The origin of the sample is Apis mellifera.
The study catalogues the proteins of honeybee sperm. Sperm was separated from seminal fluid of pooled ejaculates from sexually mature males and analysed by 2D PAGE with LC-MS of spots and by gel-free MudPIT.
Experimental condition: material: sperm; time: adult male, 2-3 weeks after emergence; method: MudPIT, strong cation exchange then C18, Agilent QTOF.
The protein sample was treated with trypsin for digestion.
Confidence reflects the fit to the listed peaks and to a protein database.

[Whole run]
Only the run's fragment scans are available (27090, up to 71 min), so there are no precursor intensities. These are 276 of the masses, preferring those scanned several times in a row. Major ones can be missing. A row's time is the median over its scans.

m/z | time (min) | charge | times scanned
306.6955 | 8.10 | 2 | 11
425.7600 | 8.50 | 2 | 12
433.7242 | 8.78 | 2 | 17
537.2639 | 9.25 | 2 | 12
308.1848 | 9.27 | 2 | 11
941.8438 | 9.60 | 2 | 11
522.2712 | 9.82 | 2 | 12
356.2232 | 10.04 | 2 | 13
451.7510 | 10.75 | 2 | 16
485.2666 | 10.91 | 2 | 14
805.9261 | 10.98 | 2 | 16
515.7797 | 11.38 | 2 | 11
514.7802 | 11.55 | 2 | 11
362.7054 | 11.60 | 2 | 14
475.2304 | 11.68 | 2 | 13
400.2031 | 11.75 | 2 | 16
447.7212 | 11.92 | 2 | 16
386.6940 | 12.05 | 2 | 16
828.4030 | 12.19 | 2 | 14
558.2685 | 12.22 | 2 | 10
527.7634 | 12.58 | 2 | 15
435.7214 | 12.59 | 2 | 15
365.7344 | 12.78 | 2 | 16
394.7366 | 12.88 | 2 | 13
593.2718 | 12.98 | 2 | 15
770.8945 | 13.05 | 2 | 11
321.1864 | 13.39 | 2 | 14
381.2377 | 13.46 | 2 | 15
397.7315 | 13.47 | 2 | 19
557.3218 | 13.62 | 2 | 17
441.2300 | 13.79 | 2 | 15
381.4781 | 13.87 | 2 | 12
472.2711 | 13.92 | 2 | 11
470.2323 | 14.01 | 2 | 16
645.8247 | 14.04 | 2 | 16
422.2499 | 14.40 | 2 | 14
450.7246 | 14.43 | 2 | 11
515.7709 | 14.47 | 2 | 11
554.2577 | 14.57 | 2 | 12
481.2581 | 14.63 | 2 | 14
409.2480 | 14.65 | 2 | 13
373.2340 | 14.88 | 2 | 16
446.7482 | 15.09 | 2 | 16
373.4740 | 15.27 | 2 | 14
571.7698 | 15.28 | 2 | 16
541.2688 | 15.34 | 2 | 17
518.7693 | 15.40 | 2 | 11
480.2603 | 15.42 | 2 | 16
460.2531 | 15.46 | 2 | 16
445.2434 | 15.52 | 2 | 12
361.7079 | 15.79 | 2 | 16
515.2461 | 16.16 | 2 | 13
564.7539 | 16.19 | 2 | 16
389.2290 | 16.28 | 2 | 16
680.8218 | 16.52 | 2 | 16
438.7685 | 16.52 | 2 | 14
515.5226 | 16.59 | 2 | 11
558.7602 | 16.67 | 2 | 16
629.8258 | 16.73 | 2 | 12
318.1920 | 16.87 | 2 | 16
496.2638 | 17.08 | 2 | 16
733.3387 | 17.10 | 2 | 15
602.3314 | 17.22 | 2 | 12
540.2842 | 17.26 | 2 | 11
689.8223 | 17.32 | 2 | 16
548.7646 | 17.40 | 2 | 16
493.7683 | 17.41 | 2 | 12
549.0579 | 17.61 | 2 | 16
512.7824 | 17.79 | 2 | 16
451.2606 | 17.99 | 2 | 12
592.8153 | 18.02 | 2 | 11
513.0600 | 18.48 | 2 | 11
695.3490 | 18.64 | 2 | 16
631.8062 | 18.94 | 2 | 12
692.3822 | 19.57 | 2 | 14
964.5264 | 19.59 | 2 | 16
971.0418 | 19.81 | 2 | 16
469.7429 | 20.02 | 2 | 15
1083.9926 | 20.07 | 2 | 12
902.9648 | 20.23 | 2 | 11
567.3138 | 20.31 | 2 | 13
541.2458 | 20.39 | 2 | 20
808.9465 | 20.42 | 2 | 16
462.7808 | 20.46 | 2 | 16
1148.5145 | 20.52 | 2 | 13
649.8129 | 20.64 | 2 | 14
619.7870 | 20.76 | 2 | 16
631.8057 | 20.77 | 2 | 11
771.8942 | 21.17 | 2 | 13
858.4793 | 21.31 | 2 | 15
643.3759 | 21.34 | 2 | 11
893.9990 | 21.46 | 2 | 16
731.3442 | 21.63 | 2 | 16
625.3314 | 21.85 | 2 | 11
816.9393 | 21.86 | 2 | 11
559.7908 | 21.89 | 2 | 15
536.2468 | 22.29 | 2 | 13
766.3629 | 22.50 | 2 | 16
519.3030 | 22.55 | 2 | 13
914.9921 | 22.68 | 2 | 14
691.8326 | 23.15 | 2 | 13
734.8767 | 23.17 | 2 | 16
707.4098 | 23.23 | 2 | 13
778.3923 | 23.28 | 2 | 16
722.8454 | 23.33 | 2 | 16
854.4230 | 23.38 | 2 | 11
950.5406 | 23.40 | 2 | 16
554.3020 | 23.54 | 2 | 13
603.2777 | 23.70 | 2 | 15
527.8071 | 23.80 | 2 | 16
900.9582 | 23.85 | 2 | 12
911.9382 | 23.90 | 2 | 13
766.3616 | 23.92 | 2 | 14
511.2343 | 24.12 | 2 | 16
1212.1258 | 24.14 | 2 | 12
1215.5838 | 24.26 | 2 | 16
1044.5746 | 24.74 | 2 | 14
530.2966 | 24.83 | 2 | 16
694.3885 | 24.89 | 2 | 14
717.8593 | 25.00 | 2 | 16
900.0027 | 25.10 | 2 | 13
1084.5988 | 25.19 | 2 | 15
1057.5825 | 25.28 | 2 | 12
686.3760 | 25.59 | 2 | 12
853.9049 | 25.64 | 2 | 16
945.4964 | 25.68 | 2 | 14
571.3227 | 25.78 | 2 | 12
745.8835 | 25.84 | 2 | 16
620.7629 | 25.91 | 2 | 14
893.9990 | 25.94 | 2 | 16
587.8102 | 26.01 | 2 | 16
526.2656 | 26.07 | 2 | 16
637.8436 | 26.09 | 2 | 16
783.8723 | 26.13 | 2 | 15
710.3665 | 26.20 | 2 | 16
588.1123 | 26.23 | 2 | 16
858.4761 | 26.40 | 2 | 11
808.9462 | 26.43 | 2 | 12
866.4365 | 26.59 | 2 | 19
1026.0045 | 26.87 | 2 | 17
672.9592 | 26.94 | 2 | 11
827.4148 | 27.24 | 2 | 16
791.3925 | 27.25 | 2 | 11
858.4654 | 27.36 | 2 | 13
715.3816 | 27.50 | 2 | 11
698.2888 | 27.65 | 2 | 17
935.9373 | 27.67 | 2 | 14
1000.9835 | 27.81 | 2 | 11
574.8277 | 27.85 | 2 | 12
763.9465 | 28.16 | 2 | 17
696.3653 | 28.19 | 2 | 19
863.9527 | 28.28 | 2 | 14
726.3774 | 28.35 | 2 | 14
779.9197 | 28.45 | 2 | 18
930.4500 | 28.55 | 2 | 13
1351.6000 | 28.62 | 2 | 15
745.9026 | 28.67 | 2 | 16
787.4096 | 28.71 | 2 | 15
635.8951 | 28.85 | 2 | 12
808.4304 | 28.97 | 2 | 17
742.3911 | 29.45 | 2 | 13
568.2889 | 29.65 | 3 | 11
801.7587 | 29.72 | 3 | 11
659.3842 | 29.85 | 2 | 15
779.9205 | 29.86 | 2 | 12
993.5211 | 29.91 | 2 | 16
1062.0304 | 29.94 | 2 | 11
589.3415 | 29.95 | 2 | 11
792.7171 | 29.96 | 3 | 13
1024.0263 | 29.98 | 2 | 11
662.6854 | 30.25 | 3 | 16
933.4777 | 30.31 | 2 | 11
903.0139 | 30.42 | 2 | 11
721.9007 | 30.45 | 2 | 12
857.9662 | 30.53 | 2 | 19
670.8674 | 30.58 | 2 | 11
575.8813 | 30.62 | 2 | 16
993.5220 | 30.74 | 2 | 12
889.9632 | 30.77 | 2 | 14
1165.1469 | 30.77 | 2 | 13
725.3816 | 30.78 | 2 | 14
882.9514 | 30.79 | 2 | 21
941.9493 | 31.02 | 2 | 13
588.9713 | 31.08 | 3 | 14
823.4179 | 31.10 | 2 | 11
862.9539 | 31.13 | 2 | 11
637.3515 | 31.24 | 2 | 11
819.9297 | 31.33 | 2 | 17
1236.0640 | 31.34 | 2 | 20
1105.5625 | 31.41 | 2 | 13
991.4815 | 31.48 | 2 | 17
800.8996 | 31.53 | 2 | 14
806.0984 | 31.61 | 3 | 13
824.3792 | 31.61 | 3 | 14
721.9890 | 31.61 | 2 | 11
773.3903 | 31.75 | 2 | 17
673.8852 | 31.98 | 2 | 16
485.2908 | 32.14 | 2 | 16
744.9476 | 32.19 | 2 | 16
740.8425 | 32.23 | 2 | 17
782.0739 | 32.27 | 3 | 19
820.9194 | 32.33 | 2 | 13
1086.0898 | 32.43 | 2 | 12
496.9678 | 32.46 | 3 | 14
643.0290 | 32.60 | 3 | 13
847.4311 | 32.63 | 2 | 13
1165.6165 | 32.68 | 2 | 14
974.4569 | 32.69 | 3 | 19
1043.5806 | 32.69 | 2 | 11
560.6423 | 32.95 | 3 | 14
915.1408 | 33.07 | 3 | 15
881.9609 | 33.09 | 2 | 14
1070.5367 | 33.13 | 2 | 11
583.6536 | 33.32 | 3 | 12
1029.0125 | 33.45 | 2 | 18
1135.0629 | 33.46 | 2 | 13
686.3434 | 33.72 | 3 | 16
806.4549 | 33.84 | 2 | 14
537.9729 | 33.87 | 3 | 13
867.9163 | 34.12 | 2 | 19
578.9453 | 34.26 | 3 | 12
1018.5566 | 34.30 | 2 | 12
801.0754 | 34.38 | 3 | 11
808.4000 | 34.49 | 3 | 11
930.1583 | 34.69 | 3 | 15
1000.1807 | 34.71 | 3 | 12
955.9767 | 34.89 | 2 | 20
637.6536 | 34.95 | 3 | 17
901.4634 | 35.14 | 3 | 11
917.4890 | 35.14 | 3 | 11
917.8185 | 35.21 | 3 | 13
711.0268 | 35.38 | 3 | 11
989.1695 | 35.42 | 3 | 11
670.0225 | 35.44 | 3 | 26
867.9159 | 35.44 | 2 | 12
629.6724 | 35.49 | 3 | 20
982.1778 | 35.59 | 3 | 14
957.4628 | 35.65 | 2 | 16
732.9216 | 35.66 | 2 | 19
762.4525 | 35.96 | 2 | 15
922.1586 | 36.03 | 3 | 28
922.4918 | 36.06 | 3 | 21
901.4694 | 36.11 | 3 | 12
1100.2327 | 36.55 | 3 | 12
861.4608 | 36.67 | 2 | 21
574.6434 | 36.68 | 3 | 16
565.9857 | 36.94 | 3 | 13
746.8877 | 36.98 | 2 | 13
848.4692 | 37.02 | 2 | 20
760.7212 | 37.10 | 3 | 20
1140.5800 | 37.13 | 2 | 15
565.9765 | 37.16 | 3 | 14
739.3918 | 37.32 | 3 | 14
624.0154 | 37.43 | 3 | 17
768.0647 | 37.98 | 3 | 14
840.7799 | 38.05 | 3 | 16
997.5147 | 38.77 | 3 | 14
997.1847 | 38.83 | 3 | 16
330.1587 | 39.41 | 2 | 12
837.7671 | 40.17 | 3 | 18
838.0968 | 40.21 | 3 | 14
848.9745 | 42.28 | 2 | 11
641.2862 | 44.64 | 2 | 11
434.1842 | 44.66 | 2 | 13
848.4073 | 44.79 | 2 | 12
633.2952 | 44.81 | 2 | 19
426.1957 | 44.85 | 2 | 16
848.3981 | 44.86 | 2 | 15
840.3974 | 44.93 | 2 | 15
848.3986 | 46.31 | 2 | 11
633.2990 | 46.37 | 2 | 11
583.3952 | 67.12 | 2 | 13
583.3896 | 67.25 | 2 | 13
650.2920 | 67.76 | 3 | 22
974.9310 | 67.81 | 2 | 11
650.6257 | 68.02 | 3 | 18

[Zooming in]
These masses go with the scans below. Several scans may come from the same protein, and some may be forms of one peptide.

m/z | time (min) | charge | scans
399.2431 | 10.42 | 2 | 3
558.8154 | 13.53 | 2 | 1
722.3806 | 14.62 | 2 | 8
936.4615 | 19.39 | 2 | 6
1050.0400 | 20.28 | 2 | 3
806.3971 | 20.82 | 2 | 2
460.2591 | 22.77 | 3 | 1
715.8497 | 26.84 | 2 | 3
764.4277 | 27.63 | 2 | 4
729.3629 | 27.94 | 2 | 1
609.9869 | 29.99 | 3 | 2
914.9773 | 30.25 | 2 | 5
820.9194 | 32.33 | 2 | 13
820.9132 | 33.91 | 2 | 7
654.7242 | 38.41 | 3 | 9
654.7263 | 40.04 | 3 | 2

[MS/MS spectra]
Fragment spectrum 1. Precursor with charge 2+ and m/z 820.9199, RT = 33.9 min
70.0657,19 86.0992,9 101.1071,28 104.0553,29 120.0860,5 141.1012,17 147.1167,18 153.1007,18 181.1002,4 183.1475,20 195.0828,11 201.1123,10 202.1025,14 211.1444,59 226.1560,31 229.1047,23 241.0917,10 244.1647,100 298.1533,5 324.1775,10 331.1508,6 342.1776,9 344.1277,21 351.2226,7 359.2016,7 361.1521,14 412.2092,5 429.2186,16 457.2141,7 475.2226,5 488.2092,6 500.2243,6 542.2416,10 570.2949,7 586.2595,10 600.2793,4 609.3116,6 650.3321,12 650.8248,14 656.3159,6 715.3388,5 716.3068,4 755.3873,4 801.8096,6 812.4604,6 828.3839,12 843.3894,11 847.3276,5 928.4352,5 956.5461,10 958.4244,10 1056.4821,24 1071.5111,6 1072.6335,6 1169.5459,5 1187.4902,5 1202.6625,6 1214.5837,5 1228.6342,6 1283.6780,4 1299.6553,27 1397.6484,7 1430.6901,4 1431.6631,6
Assignment: LPMPMDIEEILDPK
Est. probability: 99%
Protein: Dynein beta chain, ciliary (LOC411894, A0A7M7IJG5)
Peak identities:
imm P: 70.0657
imm L/I: 86.0992
imm K: 101.1071
imm M: 104.0553
y1: 147.1167
a2: 183.1475
b2: 211.1444
y2-H2O: 226.1560
int(PM): 229.1047
y2: 244.1647
b3-H2O: 324.1775
b3: 342.1776
int(PMD): 344.1277
y3: 359.2016
int(PMDI): 457.2141
b5: 570.2949
int(PMDIE): 586.2595
y11^2: 650.3321
y11^2 isotope: 650.8248
y13-H2O^2: 755.3873
y8: 956.5461
b9: 1056.4821
b10: 1169.5459
y11: 1299.6553
b12: 1397.6484
y12: 1430.6901

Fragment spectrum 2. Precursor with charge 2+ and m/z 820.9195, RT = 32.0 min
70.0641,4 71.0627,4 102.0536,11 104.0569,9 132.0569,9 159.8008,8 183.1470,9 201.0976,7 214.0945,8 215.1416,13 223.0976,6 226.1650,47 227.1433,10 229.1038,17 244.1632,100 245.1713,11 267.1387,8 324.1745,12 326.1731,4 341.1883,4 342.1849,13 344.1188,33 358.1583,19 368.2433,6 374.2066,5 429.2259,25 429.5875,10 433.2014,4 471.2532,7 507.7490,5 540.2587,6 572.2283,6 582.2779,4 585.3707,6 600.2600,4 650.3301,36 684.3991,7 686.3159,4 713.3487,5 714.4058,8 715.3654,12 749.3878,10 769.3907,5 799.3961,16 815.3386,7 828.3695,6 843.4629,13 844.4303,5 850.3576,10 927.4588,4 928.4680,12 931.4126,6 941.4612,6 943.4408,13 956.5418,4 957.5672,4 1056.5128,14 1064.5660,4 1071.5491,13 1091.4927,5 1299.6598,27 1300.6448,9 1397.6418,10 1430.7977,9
The same precursor as scan 1, but 2 min earlier. Recurring here: that scan's b3, b12, y2, y8, y11 and y11^2.
Assignment: LPMPMDIEEILDPK
Est. probability: 99%
Protein: Dynein beta chain, ciliary (LOC411894, A0A7M7IJG5)
Peak identities:
imm P: 70.0641
imm E: 102.0536
a2: 183.1470
y2-NH3: 227.1433
y2: 244.1632
y2 isotope: 245.1713
b3-H2O: 324.1745
int(LDP): 326.1731
y3-H2O: 341.1883
b3: 342.1849
int(DIE): 358.1583
int(EILD): 471.2532
int(PMPMD): 572.2283
y5: 585.3707
y11^2: 650.3301
y6: 714.4058
y7: 843.4629
b8: 927.4588
y8: 956.5418
b9: 1056.5128
y9: 1071.5491
y11: 1299.6598
y11 isotope: 1300.6448
b12: 1397.6418

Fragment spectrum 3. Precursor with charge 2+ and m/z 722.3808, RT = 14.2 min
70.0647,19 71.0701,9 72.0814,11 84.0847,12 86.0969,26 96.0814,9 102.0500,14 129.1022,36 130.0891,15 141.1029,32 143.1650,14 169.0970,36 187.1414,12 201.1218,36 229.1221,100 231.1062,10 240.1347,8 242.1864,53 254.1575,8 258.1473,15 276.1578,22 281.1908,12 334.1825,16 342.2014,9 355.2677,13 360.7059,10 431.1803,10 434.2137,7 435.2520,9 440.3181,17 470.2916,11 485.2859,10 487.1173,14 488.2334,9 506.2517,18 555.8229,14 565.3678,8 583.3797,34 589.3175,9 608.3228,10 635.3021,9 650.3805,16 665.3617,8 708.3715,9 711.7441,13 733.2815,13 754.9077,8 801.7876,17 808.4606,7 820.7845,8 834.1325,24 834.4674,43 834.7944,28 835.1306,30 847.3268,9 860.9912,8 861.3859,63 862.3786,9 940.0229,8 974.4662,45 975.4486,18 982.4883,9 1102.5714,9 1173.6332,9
Assignment: DILKLPEETEEK
Est. probability: 99%
Protein: Probable serine/threonine-protein kinase kinX (LOC100577939, A0A7M7L4T7)
Peak identities:
imm P: 70.0647
imm L/I: 86.0969
y1-H2O: 129.1022
y1-NH3: 130.0891
a2: 201.1218
b2: 229.1221
int(LK): 242.1864
y2-H2O: 258.1473
y2: 276.1578
b3: 342.2014
int(ILK): 355.2677
y7^2: 431.1803
b4: 470.2916
y4-H2O: 488.2334
y4: 506.2517
b5-H2O: 565.3678
b5: 583.3797
y10^2: 608.3228
y5: 635.3021
y7: 861.3859
y7 isotope: 862.3786
y8: 974.4662
y9: 1102.5714

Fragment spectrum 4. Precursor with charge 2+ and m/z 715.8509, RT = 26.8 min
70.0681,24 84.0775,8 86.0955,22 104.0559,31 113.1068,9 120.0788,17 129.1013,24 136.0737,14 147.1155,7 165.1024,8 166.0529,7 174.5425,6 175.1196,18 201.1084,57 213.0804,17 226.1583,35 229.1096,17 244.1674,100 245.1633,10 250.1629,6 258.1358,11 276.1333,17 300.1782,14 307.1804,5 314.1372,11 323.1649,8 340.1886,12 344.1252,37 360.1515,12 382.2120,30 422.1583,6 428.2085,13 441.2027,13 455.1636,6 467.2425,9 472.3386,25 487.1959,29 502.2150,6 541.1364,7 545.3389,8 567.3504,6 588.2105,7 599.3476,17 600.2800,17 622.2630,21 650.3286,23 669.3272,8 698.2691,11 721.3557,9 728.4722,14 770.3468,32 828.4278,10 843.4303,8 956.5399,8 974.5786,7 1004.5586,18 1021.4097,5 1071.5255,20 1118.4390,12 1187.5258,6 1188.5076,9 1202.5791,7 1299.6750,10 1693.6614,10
Compared with scan 2, the neutral mass is about 210.14 Da lighter. Shared peaks include that scan's y2, y8, y9, y11 and y11^2. Moved by the same mass: that scan's b12 to 1187.5258 (b10 here).
Assignment: MPMDIEEILDPK
Est. probability: 99%
Protein: Dynein beta chain, ciliary (LOC411894, A0A7M7IJG5)
Peak identities:
imm P: 70.0681
imm L/I: 86.0955
a1: 104.0559
y1-H2O: 129.1013
y1: 147.1155
a2: 201.1084
y2-H2O: 226.1583
b2: 229.1096
y2: 244.1674
int(PMD): 344.1252
b3: 360.1515
y5-H2O: 567.3504
y11^2: 650.3286
y7: 843.4303
y8: 956.5399
y9: 1071.5255
b10: 1187.5258
y10: 1202.5791
y11: 1299.6750

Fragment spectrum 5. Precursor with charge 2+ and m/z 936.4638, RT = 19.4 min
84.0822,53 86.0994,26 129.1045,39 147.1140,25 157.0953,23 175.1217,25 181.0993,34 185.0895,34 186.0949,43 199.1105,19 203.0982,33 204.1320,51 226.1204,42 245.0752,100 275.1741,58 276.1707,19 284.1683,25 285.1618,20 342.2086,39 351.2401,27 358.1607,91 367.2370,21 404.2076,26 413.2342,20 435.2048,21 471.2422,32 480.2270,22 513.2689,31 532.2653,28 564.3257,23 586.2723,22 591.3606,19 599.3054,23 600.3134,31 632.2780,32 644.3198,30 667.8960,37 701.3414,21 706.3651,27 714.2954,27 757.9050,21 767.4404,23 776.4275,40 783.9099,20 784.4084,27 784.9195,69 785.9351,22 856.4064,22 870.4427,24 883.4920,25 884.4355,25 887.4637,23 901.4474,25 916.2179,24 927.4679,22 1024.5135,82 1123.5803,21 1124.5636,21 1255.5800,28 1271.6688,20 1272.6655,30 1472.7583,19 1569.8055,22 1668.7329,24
Assignment: DEIIDYVHQNLQEAGK
Est. probability: 99%
Protein: Probable serine/threonine-protein kinase kinX (LOC100577939, A0A7M7L4T7)
Peak identities:
imm K-NH3: 84.0822
y1-H2O: 129.1045
y1: 147.1140
y2: 204.1320
b2: 245.0752
y3: 275.1741
b3: 358.1607
y4: 404.2076
b4: 471.2422
y5: 532.2653
b5: 586.2723
y12^2: 701.3414
y13^2: 757.9050
y8-NH3: 870.4427
y8: 887.4637
p-H2O^2: 927.4679
y9: 1024.5135
y10: 1123.5803
b14: 1668.7329

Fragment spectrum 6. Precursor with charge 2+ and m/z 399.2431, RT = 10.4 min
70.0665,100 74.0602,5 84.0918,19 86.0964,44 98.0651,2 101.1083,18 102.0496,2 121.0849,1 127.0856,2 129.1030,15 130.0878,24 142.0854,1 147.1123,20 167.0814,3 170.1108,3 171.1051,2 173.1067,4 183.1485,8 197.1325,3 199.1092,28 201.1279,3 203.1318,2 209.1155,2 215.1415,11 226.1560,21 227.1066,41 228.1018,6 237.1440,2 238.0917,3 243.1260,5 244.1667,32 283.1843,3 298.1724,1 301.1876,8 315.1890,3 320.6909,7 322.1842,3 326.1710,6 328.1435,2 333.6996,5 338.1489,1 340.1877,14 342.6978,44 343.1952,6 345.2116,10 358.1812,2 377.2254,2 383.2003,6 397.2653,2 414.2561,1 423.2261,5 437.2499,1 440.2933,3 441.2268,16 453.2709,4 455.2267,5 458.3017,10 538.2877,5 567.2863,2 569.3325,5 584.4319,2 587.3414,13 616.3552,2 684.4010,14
Assignment: IPEITPK
Est. probability: 99%
Protein: Probable serine/threonine-protein kinase kinX (LOC100577939, A0A7M7L4T7)
Peak identities:
imm P: 70.0665
imm T: 74.0602
imm L/I: 86.0964
imm K: 101.1083
y1-H2O: 129.1030
y1-NH3: 130.0878
y1: 147.1123
a2: 183.1485
int(IT-H2O): 197.1325
int(TP): 199.1092
int(IT): 215.1415
y2-H2O: 226.1560
int(PE): 227.1066
y2: 244.1667
b3-H2O: 322.1842
y6-H2O^2: 333.6996
b3: 340.1877
y6^2: 342.6978
y6^2 isotope: 343.1952
y3: 345.2116
y4-H2O: 440.2933
b4: 453.2709
y4: 458.3017
int(PEITP): 538.2877
y5-H2O: 569.3325
y5: 587.3414
y6: 684.4010

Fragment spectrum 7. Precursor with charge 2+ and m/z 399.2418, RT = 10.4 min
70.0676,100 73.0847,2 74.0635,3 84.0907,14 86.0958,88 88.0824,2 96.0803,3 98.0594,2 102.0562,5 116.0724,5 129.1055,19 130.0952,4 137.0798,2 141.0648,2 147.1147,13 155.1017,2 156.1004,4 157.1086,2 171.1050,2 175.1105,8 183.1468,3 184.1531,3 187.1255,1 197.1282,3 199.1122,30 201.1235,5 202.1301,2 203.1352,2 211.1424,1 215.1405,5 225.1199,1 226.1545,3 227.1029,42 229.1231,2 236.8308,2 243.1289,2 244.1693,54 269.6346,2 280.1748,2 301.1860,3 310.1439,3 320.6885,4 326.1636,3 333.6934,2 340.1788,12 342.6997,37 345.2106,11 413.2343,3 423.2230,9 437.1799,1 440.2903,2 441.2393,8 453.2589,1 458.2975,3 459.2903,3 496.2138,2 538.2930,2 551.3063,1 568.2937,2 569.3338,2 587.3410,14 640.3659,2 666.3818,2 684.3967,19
The same precursor as scan 6 and at about the same time. Shared peaks include that scan's b4, y1, y2, y3, y4, y5, y6 and y6^2.
Assignment: IPEITPK
Est. probability: 99%
Protein: Probable serine/threonine-protein kinase kinX (LOC100577939, A0A7M7L4T7)
Peak identities:
imm P: 70.0676
imm L/I: 86.0958
imm E: 102.0562
y1-H2O: 129.1055
y1: 147.1147
a2: 183.1468
int(IT-H2O): 197.1282
b2: 211.1424
int(IT): 215.1405
y2-H2O: 226.1545
int(PE): 227.1029
y2: 244.1693
y6-H2O^2: 333.6934
b3: 340.1788
y6^2: 342.6997
y3: 345.2106
y4-H2O: 440.2903
int(PEIT): 441.2393
b4: 453.2589
y4: 458.2975
int(PEITP): 538.2930
y5-H2O: 569.3338
y5: 587.3410
y6-H2O: 666.3818
y6: 684.3967

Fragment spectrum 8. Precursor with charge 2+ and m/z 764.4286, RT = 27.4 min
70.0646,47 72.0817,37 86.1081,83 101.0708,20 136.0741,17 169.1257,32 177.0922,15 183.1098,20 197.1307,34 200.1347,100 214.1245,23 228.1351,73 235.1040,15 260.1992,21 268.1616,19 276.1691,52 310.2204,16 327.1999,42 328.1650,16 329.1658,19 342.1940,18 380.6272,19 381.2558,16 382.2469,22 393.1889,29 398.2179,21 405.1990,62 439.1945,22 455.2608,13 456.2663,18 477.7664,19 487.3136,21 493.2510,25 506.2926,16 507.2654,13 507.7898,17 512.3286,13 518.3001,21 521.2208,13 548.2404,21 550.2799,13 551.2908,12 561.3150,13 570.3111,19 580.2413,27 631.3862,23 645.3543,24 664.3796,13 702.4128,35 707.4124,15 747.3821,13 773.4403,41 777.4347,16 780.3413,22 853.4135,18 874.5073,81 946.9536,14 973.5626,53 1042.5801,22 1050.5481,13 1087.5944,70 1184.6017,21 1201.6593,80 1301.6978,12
Assignment: NLVNNVTAALLETR
Est. probability: 99%
Protein: Dynein beta chain, ciliary (LOC411894, A0A7M7IJG5)
Peak identities:
imm V: 72.0817
a2: 200.1347
b2: 228.1351
y2: 276.1691
b3: 327.1999
int(VNN): 328.1650
y3: 405.1990
y4: 518.3001
y5: 631.3862
y6: 702.4128
y13^2: 707.4124
y7: 773.4403
y8: 874.5073
y9: 973.5626
y10: 1087.5944
y11-NH3: 1184.6017
y11: 1201.6593

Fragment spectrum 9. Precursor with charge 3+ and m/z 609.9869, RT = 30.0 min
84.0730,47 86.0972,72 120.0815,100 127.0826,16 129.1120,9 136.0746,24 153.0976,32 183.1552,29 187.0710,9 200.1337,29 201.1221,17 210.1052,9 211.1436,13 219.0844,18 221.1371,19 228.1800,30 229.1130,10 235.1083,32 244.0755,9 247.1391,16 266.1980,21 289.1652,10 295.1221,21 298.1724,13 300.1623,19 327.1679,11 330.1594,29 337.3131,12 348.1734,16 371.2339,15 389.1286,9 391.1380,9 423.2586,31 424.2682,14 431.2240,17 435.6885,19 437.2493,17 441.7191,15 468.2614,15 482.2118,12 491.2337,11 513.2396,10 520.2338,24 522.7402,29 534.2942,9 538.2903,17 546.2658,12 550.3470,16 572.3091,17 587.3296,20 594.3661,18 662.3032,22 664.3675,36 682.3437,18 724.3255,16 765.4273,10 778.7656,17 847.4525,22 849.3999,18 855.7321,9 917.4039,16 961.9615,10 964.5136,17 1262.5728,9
Assignment: KEIESLFDTVQDYLK
Est. probability: 60%
Protein: Dynein beta chain, ciliary (LOC411894, A0A7M7IJG5), if the peptide is right
Peak identities:
imm L/I: 86.0972
imm F: 120.0815
imm Y: 136.0746
b3: 371.2339
y3: 423.2586
y3 isotope: 424.2682
y8^2: 491.2337
int(QDYL): 520.2338
y4: 538.2903
y6: 765.4273
b7: 847.4525

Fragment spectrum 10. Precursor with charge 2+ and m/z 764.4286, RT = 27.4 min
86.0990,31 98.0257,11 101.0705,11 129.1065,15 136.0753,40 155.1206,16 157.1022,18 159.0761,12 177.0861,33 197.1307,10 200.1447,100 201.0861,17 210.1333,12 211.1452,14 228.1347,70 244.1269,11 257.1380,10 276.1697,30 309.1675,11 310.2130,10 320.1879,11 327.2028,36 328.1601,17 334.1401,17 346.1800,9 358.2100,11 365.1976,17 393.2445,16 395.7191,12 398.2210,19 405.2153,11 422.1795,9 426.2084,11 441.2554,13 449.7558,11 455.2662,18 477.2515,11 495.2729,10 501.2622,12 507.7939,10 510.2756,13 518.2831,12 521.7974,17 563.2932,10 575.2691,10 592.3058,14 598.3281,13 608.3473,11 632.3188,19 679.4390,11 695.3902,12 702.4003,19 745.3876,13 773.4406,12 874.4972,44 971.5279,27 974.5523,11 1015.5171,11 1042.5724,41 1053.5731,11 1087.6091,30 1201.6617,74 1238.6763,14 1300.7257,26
The same precursor as scan 8 and at about the same time. The peaks in common include that scan's b2, b3, y2, y6, y7, y8, y10 and y11.
Assignment: NLVNNVTAALLETR
Est. probability: 99%
Protein: Dynein beta chain, ciliary (LOC411894, A0A7M7IJG5)
Peak identities:
imm L/I: 86.0990
a2: 200.1447
b2: 228.1347
int(TAA): 244.1269
y2: 276.1697
b3: 327.2028
int(VNN): 328.1601
y3: 405.2153
b4: 441.2554
y4-NH3: 501.2622
y4: 518.2831
y11-H2O^2: 592.3058
y6: 702.4003
y7: 773.4406
y8: 874.4972
y10: 1087.6091
y11: 1201.6617
y12: 1300.7257

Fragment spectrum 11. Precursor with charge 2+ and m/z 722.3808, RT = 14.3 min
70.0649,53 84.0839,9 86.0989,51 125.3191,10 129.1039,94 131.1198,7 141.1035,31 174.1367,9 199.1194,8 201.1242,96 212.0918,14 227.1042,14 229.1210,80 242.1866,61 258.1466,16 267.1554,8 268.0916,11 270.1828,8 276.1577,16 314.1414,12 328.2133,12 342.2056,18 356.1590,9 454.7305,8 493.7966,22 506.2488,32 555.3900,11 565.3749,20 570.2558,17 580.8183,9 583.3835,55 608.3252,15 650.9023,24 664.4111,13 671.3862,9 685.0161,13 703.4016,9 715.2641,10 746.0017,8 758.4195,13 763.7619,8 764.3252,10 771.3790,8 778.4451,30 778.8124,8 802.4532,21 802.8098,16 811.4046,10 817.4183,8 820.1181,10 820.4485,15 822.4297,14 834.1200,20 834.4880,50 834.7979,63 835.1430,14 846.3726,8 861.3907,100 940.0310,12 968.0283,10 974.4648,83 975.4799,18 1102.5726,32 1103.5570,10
The same precursor as scan 3 and at about the same time. Shared peaks include that scan's b3, b5, y2, y4, y7, y8, y9 and y10^2.
Assignment: DILKLPEETEEK
Est. probability: 99%
Protein: Probable serine/threonine-protein kinase kinX (LOC100577939, A0A7M7L4T7)
Peak identities:
imm P: 70.0649
imm K-NH3: 84.0839
imm L/I: 86.0989
y1-H2O: 129.1039
a2: 201.1242
int(PE): 227.1042
b2: 229.1210
int(LK): 242.1866
y2-H2O: 258.1466
y2: 276.1577
b3: 342.2056
y4: 506.2488
a5: 555.3900
b5-H2O: 565.3749
b5: 583.3835
y10^2: 608.3252
y6: 764.3252
y7: 861.3907
y8: 974.4648
y8 isotope: 975.4799
y9: 1102.5726

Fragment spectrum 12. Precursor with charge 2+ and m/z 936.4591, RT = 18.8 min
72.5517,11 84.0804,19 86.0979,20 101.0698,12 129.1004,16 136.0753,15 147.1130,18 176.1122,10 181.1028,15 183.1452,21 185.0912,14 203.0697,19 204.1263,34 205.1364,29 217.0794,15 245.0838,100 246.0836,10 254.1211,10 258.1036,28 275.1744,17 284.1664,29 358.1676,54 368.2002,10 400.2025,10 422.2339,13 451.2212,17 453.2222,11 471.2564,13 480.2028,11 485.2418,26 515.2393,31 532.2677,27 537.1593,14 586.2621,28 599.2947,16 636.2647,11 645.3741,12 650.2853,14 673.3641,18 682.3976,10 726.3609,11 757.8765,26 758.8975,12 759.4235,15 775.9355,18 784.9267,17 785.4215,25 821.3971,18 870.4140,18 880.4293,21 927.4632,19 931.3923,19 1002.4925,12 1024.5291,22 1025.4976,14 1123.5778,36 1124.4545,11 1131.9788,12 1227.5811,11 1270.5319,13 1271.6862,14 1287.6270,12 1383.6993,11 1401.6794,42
The same precursor as scan 5. Recurring here: scan 5's b3, b5, y1, y2, y3, y5, y9 and y10.
Assignment: DEIIDYVHQNLQEAGK
Est. probability: 99%
Protein: Probable serine/threonine-protein kinase kinX (LOC100577939, A0A7M7L4T7)
Peak identities:
imm K-NH3: 84.0804
imm L/I: 86.0979
imm Q: 101.0698
y1-H2O: 129.1004
imm Y: 136.0753
y1: 147.1130
y2: 204.1263
a2: 217.0794
b2: 245.0838
b2 isotope: 246.0836
y3: 275.1744
b3: 358.1676
int(YVH): 400.2025
b4-H2O: 453.2222
b4: 471.2564
int(NLQE): 485.2418
y5-NH3: 515.2393
y5: 532.2677
b5: 586.2621
y6: 645.3741
b12-NH3^2: 726.3609
y13^2: 757.8765
y7: 759.4235
y8-NH3: 870.4140
p-H2O^2: 927.4632
y9: 1024.5291
y10: 1123.5778
b10: 1227.5811
y12-H2O: 1383.6993
y12: 1401.6794

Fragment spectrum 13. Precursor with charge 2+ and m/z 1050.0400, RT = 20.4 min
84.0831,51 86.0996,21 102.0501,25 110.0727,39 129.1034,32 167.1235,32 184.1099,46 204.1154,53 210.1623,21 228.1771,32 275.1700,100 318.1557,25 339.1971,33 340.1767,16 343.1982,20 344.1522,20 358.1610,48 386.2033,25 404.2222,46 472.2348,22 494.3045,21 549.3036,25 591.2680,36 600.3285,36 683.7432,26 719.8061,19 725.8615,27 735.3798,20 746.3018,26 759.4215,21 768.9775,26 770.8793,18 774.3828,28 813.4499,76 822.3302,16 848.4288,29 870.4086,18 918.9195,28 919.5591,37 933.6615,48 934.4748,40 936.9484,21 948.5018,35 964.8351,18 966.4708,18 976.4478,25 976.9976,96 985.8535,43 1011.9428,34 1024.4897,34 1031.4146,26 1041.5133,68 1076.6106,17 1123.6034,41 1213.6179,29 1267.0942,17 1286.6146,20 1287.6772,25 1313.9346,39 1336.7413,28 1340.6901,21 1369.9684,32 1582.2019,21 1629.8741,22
Compared with scan 5, the neutral mass is about 227.15 Da heavier. Shared peaks include that scan's y3 and y10. Shifted by that mass: that scan's b2 to 472.2348 (b4 here), y5 to 759.4215 (y7 here).
Assignment: KVDEIIDYVHQNLQEAGK
Est. probability: 99%
Protein: Probable serine/threonine-protein kinase kinX (LOC100577939, A0A7M7L4T7)
Peak identities:
imm K-NH3: 84.0831
imm L/I: 86.0996
imm H: 110.0727
y1-H2O: 129.1034
b2-H2O: 210.1623
b2: 228.1771
y3: 275.1700
b3: 343.1982
int(VDE): 344.1522
int(DEI): 358.1610
y4-H2O: 386.2033
y4: 404.2222
b4: 472.2348
y7: 759.4215
b7: 813.4499
b14^2: 848.4288
y8-NH3: 870.4086
b16^2: 948.5018
b17^2: 976.9976
y9: 1024.4897
p-NH3^2: 1041.5133
y10: 1123.6034
y11: 1286.6146
b11: 1340.6901

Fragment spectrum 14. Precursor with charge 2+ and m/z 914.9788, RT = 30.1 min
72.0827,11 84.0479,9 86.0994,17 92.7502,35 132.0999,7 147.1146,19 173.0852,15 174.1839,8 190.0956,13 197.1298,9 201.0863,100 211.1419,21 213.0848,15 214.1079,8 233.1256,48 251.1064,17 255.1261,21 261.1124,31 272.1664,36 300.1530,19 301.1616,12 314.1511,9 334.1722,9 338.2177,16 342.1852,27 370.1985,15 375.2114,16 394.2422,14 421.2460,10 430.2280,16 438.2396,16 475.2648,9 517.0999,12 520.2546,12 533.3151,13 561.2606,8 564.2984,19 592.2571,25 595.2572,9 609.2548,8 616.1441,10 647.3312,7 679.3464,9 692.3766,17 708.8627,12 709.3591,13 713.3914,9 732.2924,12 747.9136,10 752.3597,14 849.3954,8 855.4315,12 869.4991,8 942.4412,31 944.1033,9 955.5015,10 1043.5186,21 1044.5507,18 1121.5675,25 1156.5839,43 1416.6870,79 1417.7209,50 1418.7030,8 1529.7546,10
Assignment: AEVLPYLTSYQELFR
Est. probability: 99%
Protein: Dynein beta chain, ciliary (LOC411894, A0A7M7IJG5)
Peak identities:
imm V: 72.0827
a2: 173.0852
b2: 201.0863
a3: 272.1664
b3: 300.1530
y4: 564.2984
y5: 692.3766
y11^2: 708.8627
y11^2 isotope: 709.3591
y6: 855.4315
b8-H2O: 869.4991
y7: 942.4412
y8: 1043.5186
y9: 1156.5839
y11: 1416.6870
y12: 1529.7546

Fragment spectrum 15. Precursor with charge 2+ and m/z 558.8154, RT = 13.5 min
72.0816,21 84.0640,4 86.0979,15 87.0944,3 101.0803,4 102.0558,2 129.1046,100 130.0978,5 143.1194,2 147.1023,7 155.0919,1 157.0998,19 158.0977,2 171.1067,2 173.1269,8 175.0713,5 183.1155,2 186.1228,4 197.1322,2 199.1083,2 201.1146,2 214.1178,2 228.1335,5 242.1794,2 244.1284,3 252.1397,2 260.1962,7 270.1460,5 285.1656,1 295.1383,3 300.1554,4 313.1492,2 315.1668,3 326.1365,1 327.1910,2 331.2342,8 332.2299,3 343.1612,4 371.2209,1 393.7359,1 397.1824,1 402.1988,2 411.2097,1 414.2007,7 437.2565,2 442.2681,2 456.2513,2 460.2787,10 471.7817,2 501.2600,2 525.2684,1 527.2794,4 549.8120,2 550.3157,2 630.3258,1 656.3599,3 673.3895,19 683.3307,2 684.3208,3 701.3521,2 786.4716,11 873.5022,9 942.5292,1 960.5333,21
Assignment: GVSSLNVEALK
Est. probability: 99%
Protein: Probable serine/threonine-protein kinase kinX (LOC100577939, A0A7M7L4T7)
Peak identities:
imm V: 72.0816
imm L/I: 86.0979
imm E: 102.0558
a2: 129.1046
b2: 157.0998
int(SS): 175.0713
int(NV-CO): 186.1228
int(NV): 214.1178
int(LN): 228.1335
b3: 244.1284
y2: 260.1962
int(VEA): 300.1554
b4-H2O: 313.1492
int(SLN): 315.1668
y3: 331.2342
int(NVE): 343.1612
y7^2: 393.7359
int(SSLN): 402.1988
int(NVEA): 414.2007
y8^2: 437.2565
y4-H2O: 442.2681
int(LNVE): 456.2513
y4: 460.2787
p-H2O^2: 549.8120
p-H2O^2 isotope: 550.3157
y6-NH3: 656.3599
y6: 673.3895
y7: 786.4716
y8: 873.5022
y9-H2O: 942.5292
y9: 960.5333

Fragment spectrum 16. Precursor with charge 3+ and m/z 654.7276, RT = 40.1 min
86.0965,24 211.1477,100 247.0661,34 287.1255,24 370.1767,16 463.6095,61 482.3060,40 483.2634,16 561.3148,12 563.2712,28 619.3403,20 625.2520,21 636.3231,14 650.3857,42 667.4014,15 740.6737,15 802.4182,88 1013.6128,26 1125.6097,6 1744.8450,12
Assignment: no confident match

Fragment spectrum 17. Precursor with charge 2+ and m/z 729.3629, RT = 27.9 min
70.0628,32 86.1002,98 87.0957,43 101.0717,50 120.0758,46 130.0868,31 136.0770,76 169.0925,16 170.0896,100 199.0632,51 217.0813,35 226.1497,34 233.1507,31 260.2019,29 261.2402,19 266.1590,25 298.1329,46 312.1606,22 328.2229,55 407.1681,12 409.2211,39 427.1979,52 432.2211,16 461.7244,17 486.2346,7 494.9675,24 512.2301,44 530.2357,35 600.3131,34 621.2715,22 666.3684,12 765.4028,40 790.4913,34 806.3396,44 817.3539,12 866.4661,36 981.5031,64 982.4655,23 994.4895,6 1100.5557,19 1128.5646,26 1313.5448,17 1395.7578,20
Assignment: ESLFDTVQDYLK
Est. probability: 99%
Protein: Dynein beta chain, ciliary (LOC411894, A0A7M7IJG5)
Peak identities:
imm Q: 101.0717
y1-NH3: 130.0868
imm Y: 136.0770
b2: 217.0813
y2: 260.2019
b3-H2O: 312.1606
y5: 666.3684
y6: 765.4028
y7: 866.4661
y8: 981.5031
y9: 1128.5646

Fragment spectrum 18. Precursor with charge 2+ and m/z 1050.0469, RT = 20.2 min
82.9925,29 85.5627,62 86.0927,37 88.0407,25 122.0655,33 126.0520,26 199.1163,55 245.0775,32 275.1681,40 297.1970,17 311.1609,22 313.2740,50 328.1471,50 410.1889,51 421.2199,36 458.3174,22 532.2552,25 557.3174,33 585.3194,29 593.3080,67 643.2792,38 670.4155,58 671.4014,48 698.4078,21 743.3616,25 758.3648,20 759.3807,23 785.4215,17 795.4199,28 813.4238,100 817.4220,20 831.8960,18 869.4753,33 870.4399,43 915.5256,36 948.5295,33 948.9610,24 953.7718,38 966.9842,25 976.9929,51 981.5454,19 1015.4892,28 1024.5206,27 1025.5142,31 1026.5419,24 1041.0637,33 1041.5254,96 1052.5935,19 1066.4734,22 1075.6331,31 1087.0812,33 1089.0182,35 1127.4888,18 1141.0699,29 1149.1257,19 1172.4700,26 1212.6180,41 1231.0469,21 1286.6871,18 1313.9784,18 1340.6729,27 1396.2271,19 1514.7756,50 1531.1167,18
Same precursor as scan 13 and at about the same time. The peaks in common include scan 13's b11, b17^2 and y3.
Assignment: KVDEIIDYVHQNLQEAGK
Est. probability: 99%
Protein: Probable serine/threonine-protein kinase kinX (LOC100577939, A0A7M7L4T7)
Peak identities:
imm D: 88.0407
y3: 275.1681
y5: 532.2552
a5: 557.3174
b5: 585.3194
a6: 670.4155
b6: 698.4078
y7: 759.3807
b7-H2O: 795.4199
b7: 813.4238
y8-H2O: 869.4753
y8-NH3: 870.4399
b17^2: 976.9929
y9: 1024.5206
y9 isotope: 1025.5142
p-H2O^2: 1041.0637
p-NH3^2: 1041.5254
b10: 1212.6180
y11: 1286.6871
b11: 1340.6729
y13: 1514.7756

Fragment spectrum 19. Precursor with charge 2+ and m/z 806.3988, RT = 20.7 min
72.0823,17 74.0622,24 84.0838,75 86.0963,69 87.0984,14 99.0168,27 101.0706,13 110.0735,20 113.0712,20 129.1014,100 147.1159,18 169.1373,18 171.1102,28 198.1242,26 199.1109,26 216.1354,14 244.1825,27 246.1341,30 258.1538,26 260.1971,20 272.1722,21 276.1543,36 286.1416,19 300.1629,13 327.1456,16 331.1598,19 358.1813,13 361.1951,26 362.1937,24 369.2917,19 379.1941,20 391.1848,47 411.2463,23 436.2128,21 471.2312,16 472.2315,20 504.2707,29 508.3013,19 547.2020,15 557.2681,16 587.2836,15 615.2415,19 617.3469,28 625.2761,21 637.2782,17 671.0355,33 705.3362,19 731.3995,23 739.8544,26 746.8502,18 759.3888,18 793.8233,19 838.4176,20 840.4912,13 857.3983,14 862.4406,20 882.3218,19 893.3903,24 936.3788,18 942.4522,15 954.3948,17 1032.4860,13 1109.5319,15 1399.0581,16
Assignment: SKYEELMNIIDEK
Est. probability: 99%
Protein: Dynein beta chain, ciliary (LOC411894, A0A7M7IJG5)
Peak identities:
imm K-NH3: 84.0838
imm L/I: 86.0963
imm L/I isotope: 87.0984
y1-H2O: 129.1014
y1: 147.1159
b2-H2O: 198.1242
b2-NH3: 199.1109
b2: 216.1354
y2-H2O: 258.1538
y2: 276.1543
b3-H2O: 361.1951
b3: 379.1941
y3: 391.1848
y4: 504.2707
y5: 617.3469
b5: 637.2782
y6: 731.3995
y7: 862.4406

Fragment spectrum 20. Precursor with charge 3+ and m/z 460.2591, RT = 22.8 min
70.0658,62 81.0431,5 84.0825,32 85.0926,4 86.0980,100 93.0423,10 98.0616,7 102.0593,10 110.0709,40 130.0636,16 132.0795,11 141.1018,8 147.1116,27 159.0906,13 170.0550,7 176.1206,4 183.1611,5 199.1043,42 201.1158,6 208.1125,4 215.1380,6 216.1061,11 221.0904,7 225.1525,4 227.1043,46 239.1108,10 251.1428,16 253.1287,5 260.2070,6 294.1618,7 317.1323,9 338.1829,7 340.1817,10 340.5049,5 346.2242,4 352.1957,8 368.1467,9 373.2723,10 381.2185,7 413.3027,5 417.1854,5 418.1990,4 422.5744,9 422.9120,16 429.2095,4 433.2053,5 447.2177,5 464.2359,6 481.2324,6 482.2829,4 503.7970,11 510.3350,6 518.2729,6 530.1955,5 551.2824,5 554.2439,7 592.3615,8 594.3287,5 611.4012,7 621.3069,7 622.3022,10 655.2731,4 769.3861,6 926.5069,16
Assignment: LPEIWETHLLK
Est. probability: 85%
Protein: Dynein beta chain, ciliary (LOC411894, A0A7M7IJG5)
Peak identities:
imm P: 70.0658
imm K-NH3: 84.0825
imm L/I: 86.0980
imm H: 110.0709
y1: 147.1116
imm W: 159.0906
b3: 340.1817
int(THL): 352.1957
y3: 373.2723
int(EIW): 429.2095
int(ETHL): 481.2324
y4: 510.3350
b9-H2O^2: 551.2824
y5: 611.4012
y7: 926.5069

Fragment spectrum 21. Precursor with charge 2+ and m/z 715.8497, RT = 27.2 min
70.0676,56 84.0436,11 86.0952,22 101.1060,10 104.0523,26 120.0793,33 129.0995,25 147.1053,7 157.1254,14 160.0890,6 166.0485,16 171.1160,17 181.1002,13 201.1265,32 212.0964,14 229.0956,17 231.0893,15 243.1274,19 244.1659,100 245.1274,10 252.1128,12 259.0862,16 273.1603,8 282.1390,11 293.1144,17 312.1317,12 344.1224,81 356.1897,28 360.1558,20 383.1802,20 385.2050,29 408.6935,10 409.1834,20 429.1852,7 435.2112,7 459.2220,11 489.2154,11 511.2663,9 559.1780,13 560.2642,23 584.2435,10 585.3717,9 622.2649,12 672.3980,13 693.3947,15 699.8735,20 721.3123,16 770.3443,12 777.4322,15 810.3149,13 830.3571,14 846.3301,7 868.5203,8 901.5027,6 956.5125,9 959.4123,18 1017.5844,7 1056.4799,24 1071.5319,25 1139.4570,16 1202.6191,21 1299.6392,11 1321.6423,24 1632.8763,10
Relative to scan 2, the neutral mass is about 210.14 Da lighter. Shared peaks include scan 2's y2, y5, y9 and y11.
Assignment: MPMDIEEILDPK
Est. probability: 99%
Protein: Dynein beta chain, ciliary (LOC411894, A0A7M7IJG5)
Peak identities:
imm P: 70.0676
imm E-H2O: 84.0436
imm L/I: 86.0952
imm K: 101.1060
imm M: 104.0523
y1-H2O: 129.0995
b2: 229.0956
y2: 244.1659
int(PMD): 344.1224
int(MDI): 360.1558
y5: 585.3717
b7: 846.3301
y8: 956.5125
b8: 959.4123
y9: 1071.5319
y10: 1202.6191
y11: 1299.6392

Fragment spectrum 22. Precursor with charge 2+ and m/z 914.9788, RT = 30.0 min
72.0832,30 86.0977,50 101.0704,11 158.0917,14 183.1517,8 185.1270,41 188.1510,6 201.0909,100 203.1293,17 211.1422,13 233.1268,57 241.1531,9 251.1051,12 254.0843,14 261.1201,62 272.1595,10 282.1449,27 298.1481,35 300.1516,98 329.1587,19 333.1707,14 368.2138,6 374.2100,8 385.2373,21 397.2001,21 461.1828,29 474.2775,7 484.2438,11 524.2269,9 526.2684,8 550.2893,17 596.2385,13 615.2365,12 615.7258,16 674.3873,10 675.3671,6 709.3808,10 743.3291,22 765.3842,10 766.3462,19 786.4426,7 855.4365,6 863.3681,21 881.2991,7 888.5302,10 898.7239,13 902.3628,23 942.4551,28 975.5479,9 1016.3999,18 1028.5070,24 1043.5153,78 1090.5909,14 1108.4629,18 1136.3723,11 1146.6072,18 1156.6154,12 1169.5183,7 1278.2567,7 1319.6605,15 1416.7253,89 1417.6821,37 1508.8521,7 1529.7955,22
The same precursor as scan 14 and at about the same time. Shared peaks include that scan's b2, b3, y6, y7 and y8.
Assignment: AEVLPYLTSYQELFR
Est. probability: 99%
Protein: Dynein beta chain, ciliary (LOC411894, A0A7M7IJG5)
Peak identities:
imm V: 72.0832
imm L/I: 86.0977
imm Q: 101.0704
y1-NH3: 158.0917
int(LP-CO): 183.1517
b2: 201.0909
int(LP): 211.1422
int(PY-CO): 233.1268
int(SY): 251.1051
int(PY): 261.1201
a3: 272.1595
b3-H2O: 282.1449
b3: 300.1516
int(LPY): 374.2100
y5-H2O: 674.3873
y5-NH3: 675.3671
y12^2: 765.3842
b7: 786.4426
y6: 855.4365
y7: 942.4551
y8: 1043.5153
y9: 1156.6154
y10: 1319.6605
y11: 1416.7253
y12: 1529.7955

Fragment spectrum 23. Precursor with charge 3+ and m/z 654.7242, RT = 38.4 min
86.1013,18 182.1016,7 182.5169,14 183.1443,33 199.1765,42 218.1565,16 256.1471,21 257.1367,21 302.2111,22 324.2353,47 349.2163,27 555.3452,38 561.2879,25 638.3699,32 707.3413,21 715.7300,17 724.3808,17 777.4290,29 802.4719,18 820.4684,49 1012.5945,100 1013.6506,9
Assignment: QLTPANVLIPLLEITQAK
Est. probability: 60%
Protein: Dynein beta chain, ciliary (LOC411894, A0A7M7IJG5), if the peptide is right
Peak identities:
y2: 218.1565
b7: 724.3808
y7: 802.4719
b8-NH3: 820.4684
y9: 1012.5945

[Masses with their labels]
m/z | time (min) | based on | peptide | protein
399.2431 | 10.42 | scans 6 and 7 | IPEITPK | Probable serine/threonine-protein kinase kinX (A0A7M7L4T7)
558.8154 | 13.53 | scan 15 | GVSSLNVEALK | Probable serine/threonine-protein kinase kinX (A0A7M7L4T7)
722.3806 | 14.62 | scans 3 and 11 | DILKLPEETEEK | Probable serine/threonine-protein kinase kinX (A0A7M7L4T7)
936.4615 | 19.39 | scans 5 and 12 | DEIIDYVHQNLQEAGK | Probable serine/threonine-protein kinase kinX (A0A7M7L4T7)
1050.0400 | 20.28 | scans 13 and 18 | KVDEIIDYVHQNLQEAGK | Probable serine/threonine-protein kinase kinX (A0A7M7L4T7)
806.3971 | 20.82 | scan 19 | SKYEELMNIIDEK | Dynein beta chain, ciliary (A0A7M7IJG5)
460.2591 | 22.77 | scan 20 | LPEIWETHLLK | Dynein beta chain, ciliary (A0A7M7IJG5)
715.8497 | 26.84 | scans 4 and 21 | MPMDIEEILDPK | Dynein beta chain, ciliary (A0A7M7IJG5)
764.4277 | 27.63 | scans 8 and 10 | NLVNNVTAALLETR | Dynein beta chain, ciliary (A0A7M7IJG5)
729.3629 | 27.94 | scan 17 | ESLFDTVQDYLK | Dynein beta chain, ciliary (A0A7M7IJG5)
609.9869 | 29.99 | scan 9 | KEIESLFDTVQDYLK (uncertain) | Dynein beta chain, ciliary (A0A7M7IJG5), if the peptide is right
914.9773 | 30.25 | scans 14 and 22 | AEVLPYLTSYQELFR | Dynein beta chain, ciliary (A0A7M7IJG5)
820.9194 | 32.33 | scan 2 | LPMPMDIEEILDPK | Dynein beta chain, ciliary (A0A7M7IJG5)
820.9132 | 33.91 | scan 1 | LPMPMDIEEILDPK | Dynein beta chain, ciliary (A0A7M7IJG5)
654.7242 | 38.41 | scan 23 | QLTPANVLIPLLEITQAK (uncertain) | Dynein beta chain, ciliary (A0A7M7IJG5), if the peptide is right
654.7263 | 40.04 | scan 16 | unknown | -

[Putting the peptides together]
- Scans 1, 2, 4, 8, 10, 14, 17, 19, 20, 21 and 22: 7 peptides of Dynein beta chain, ciliary (LOC411894, A0A7M7IJG5). These scans cover residues 167-180, 271-284, 371-385, 425-436, 621-633 and 645-655 of its 4537 residues. Scans 9 and 23 may belong here too.
- Scans 3, 5, 6, 7, 11, 12, 13, 15 and 18: 5 peptides of Probable serine/threonine-protein kinase kinX (LOC100577939, A0A7M7L4T7). These scans cover residues 62-73, 95-112, 217-223 and 319-329 of its 453 residues.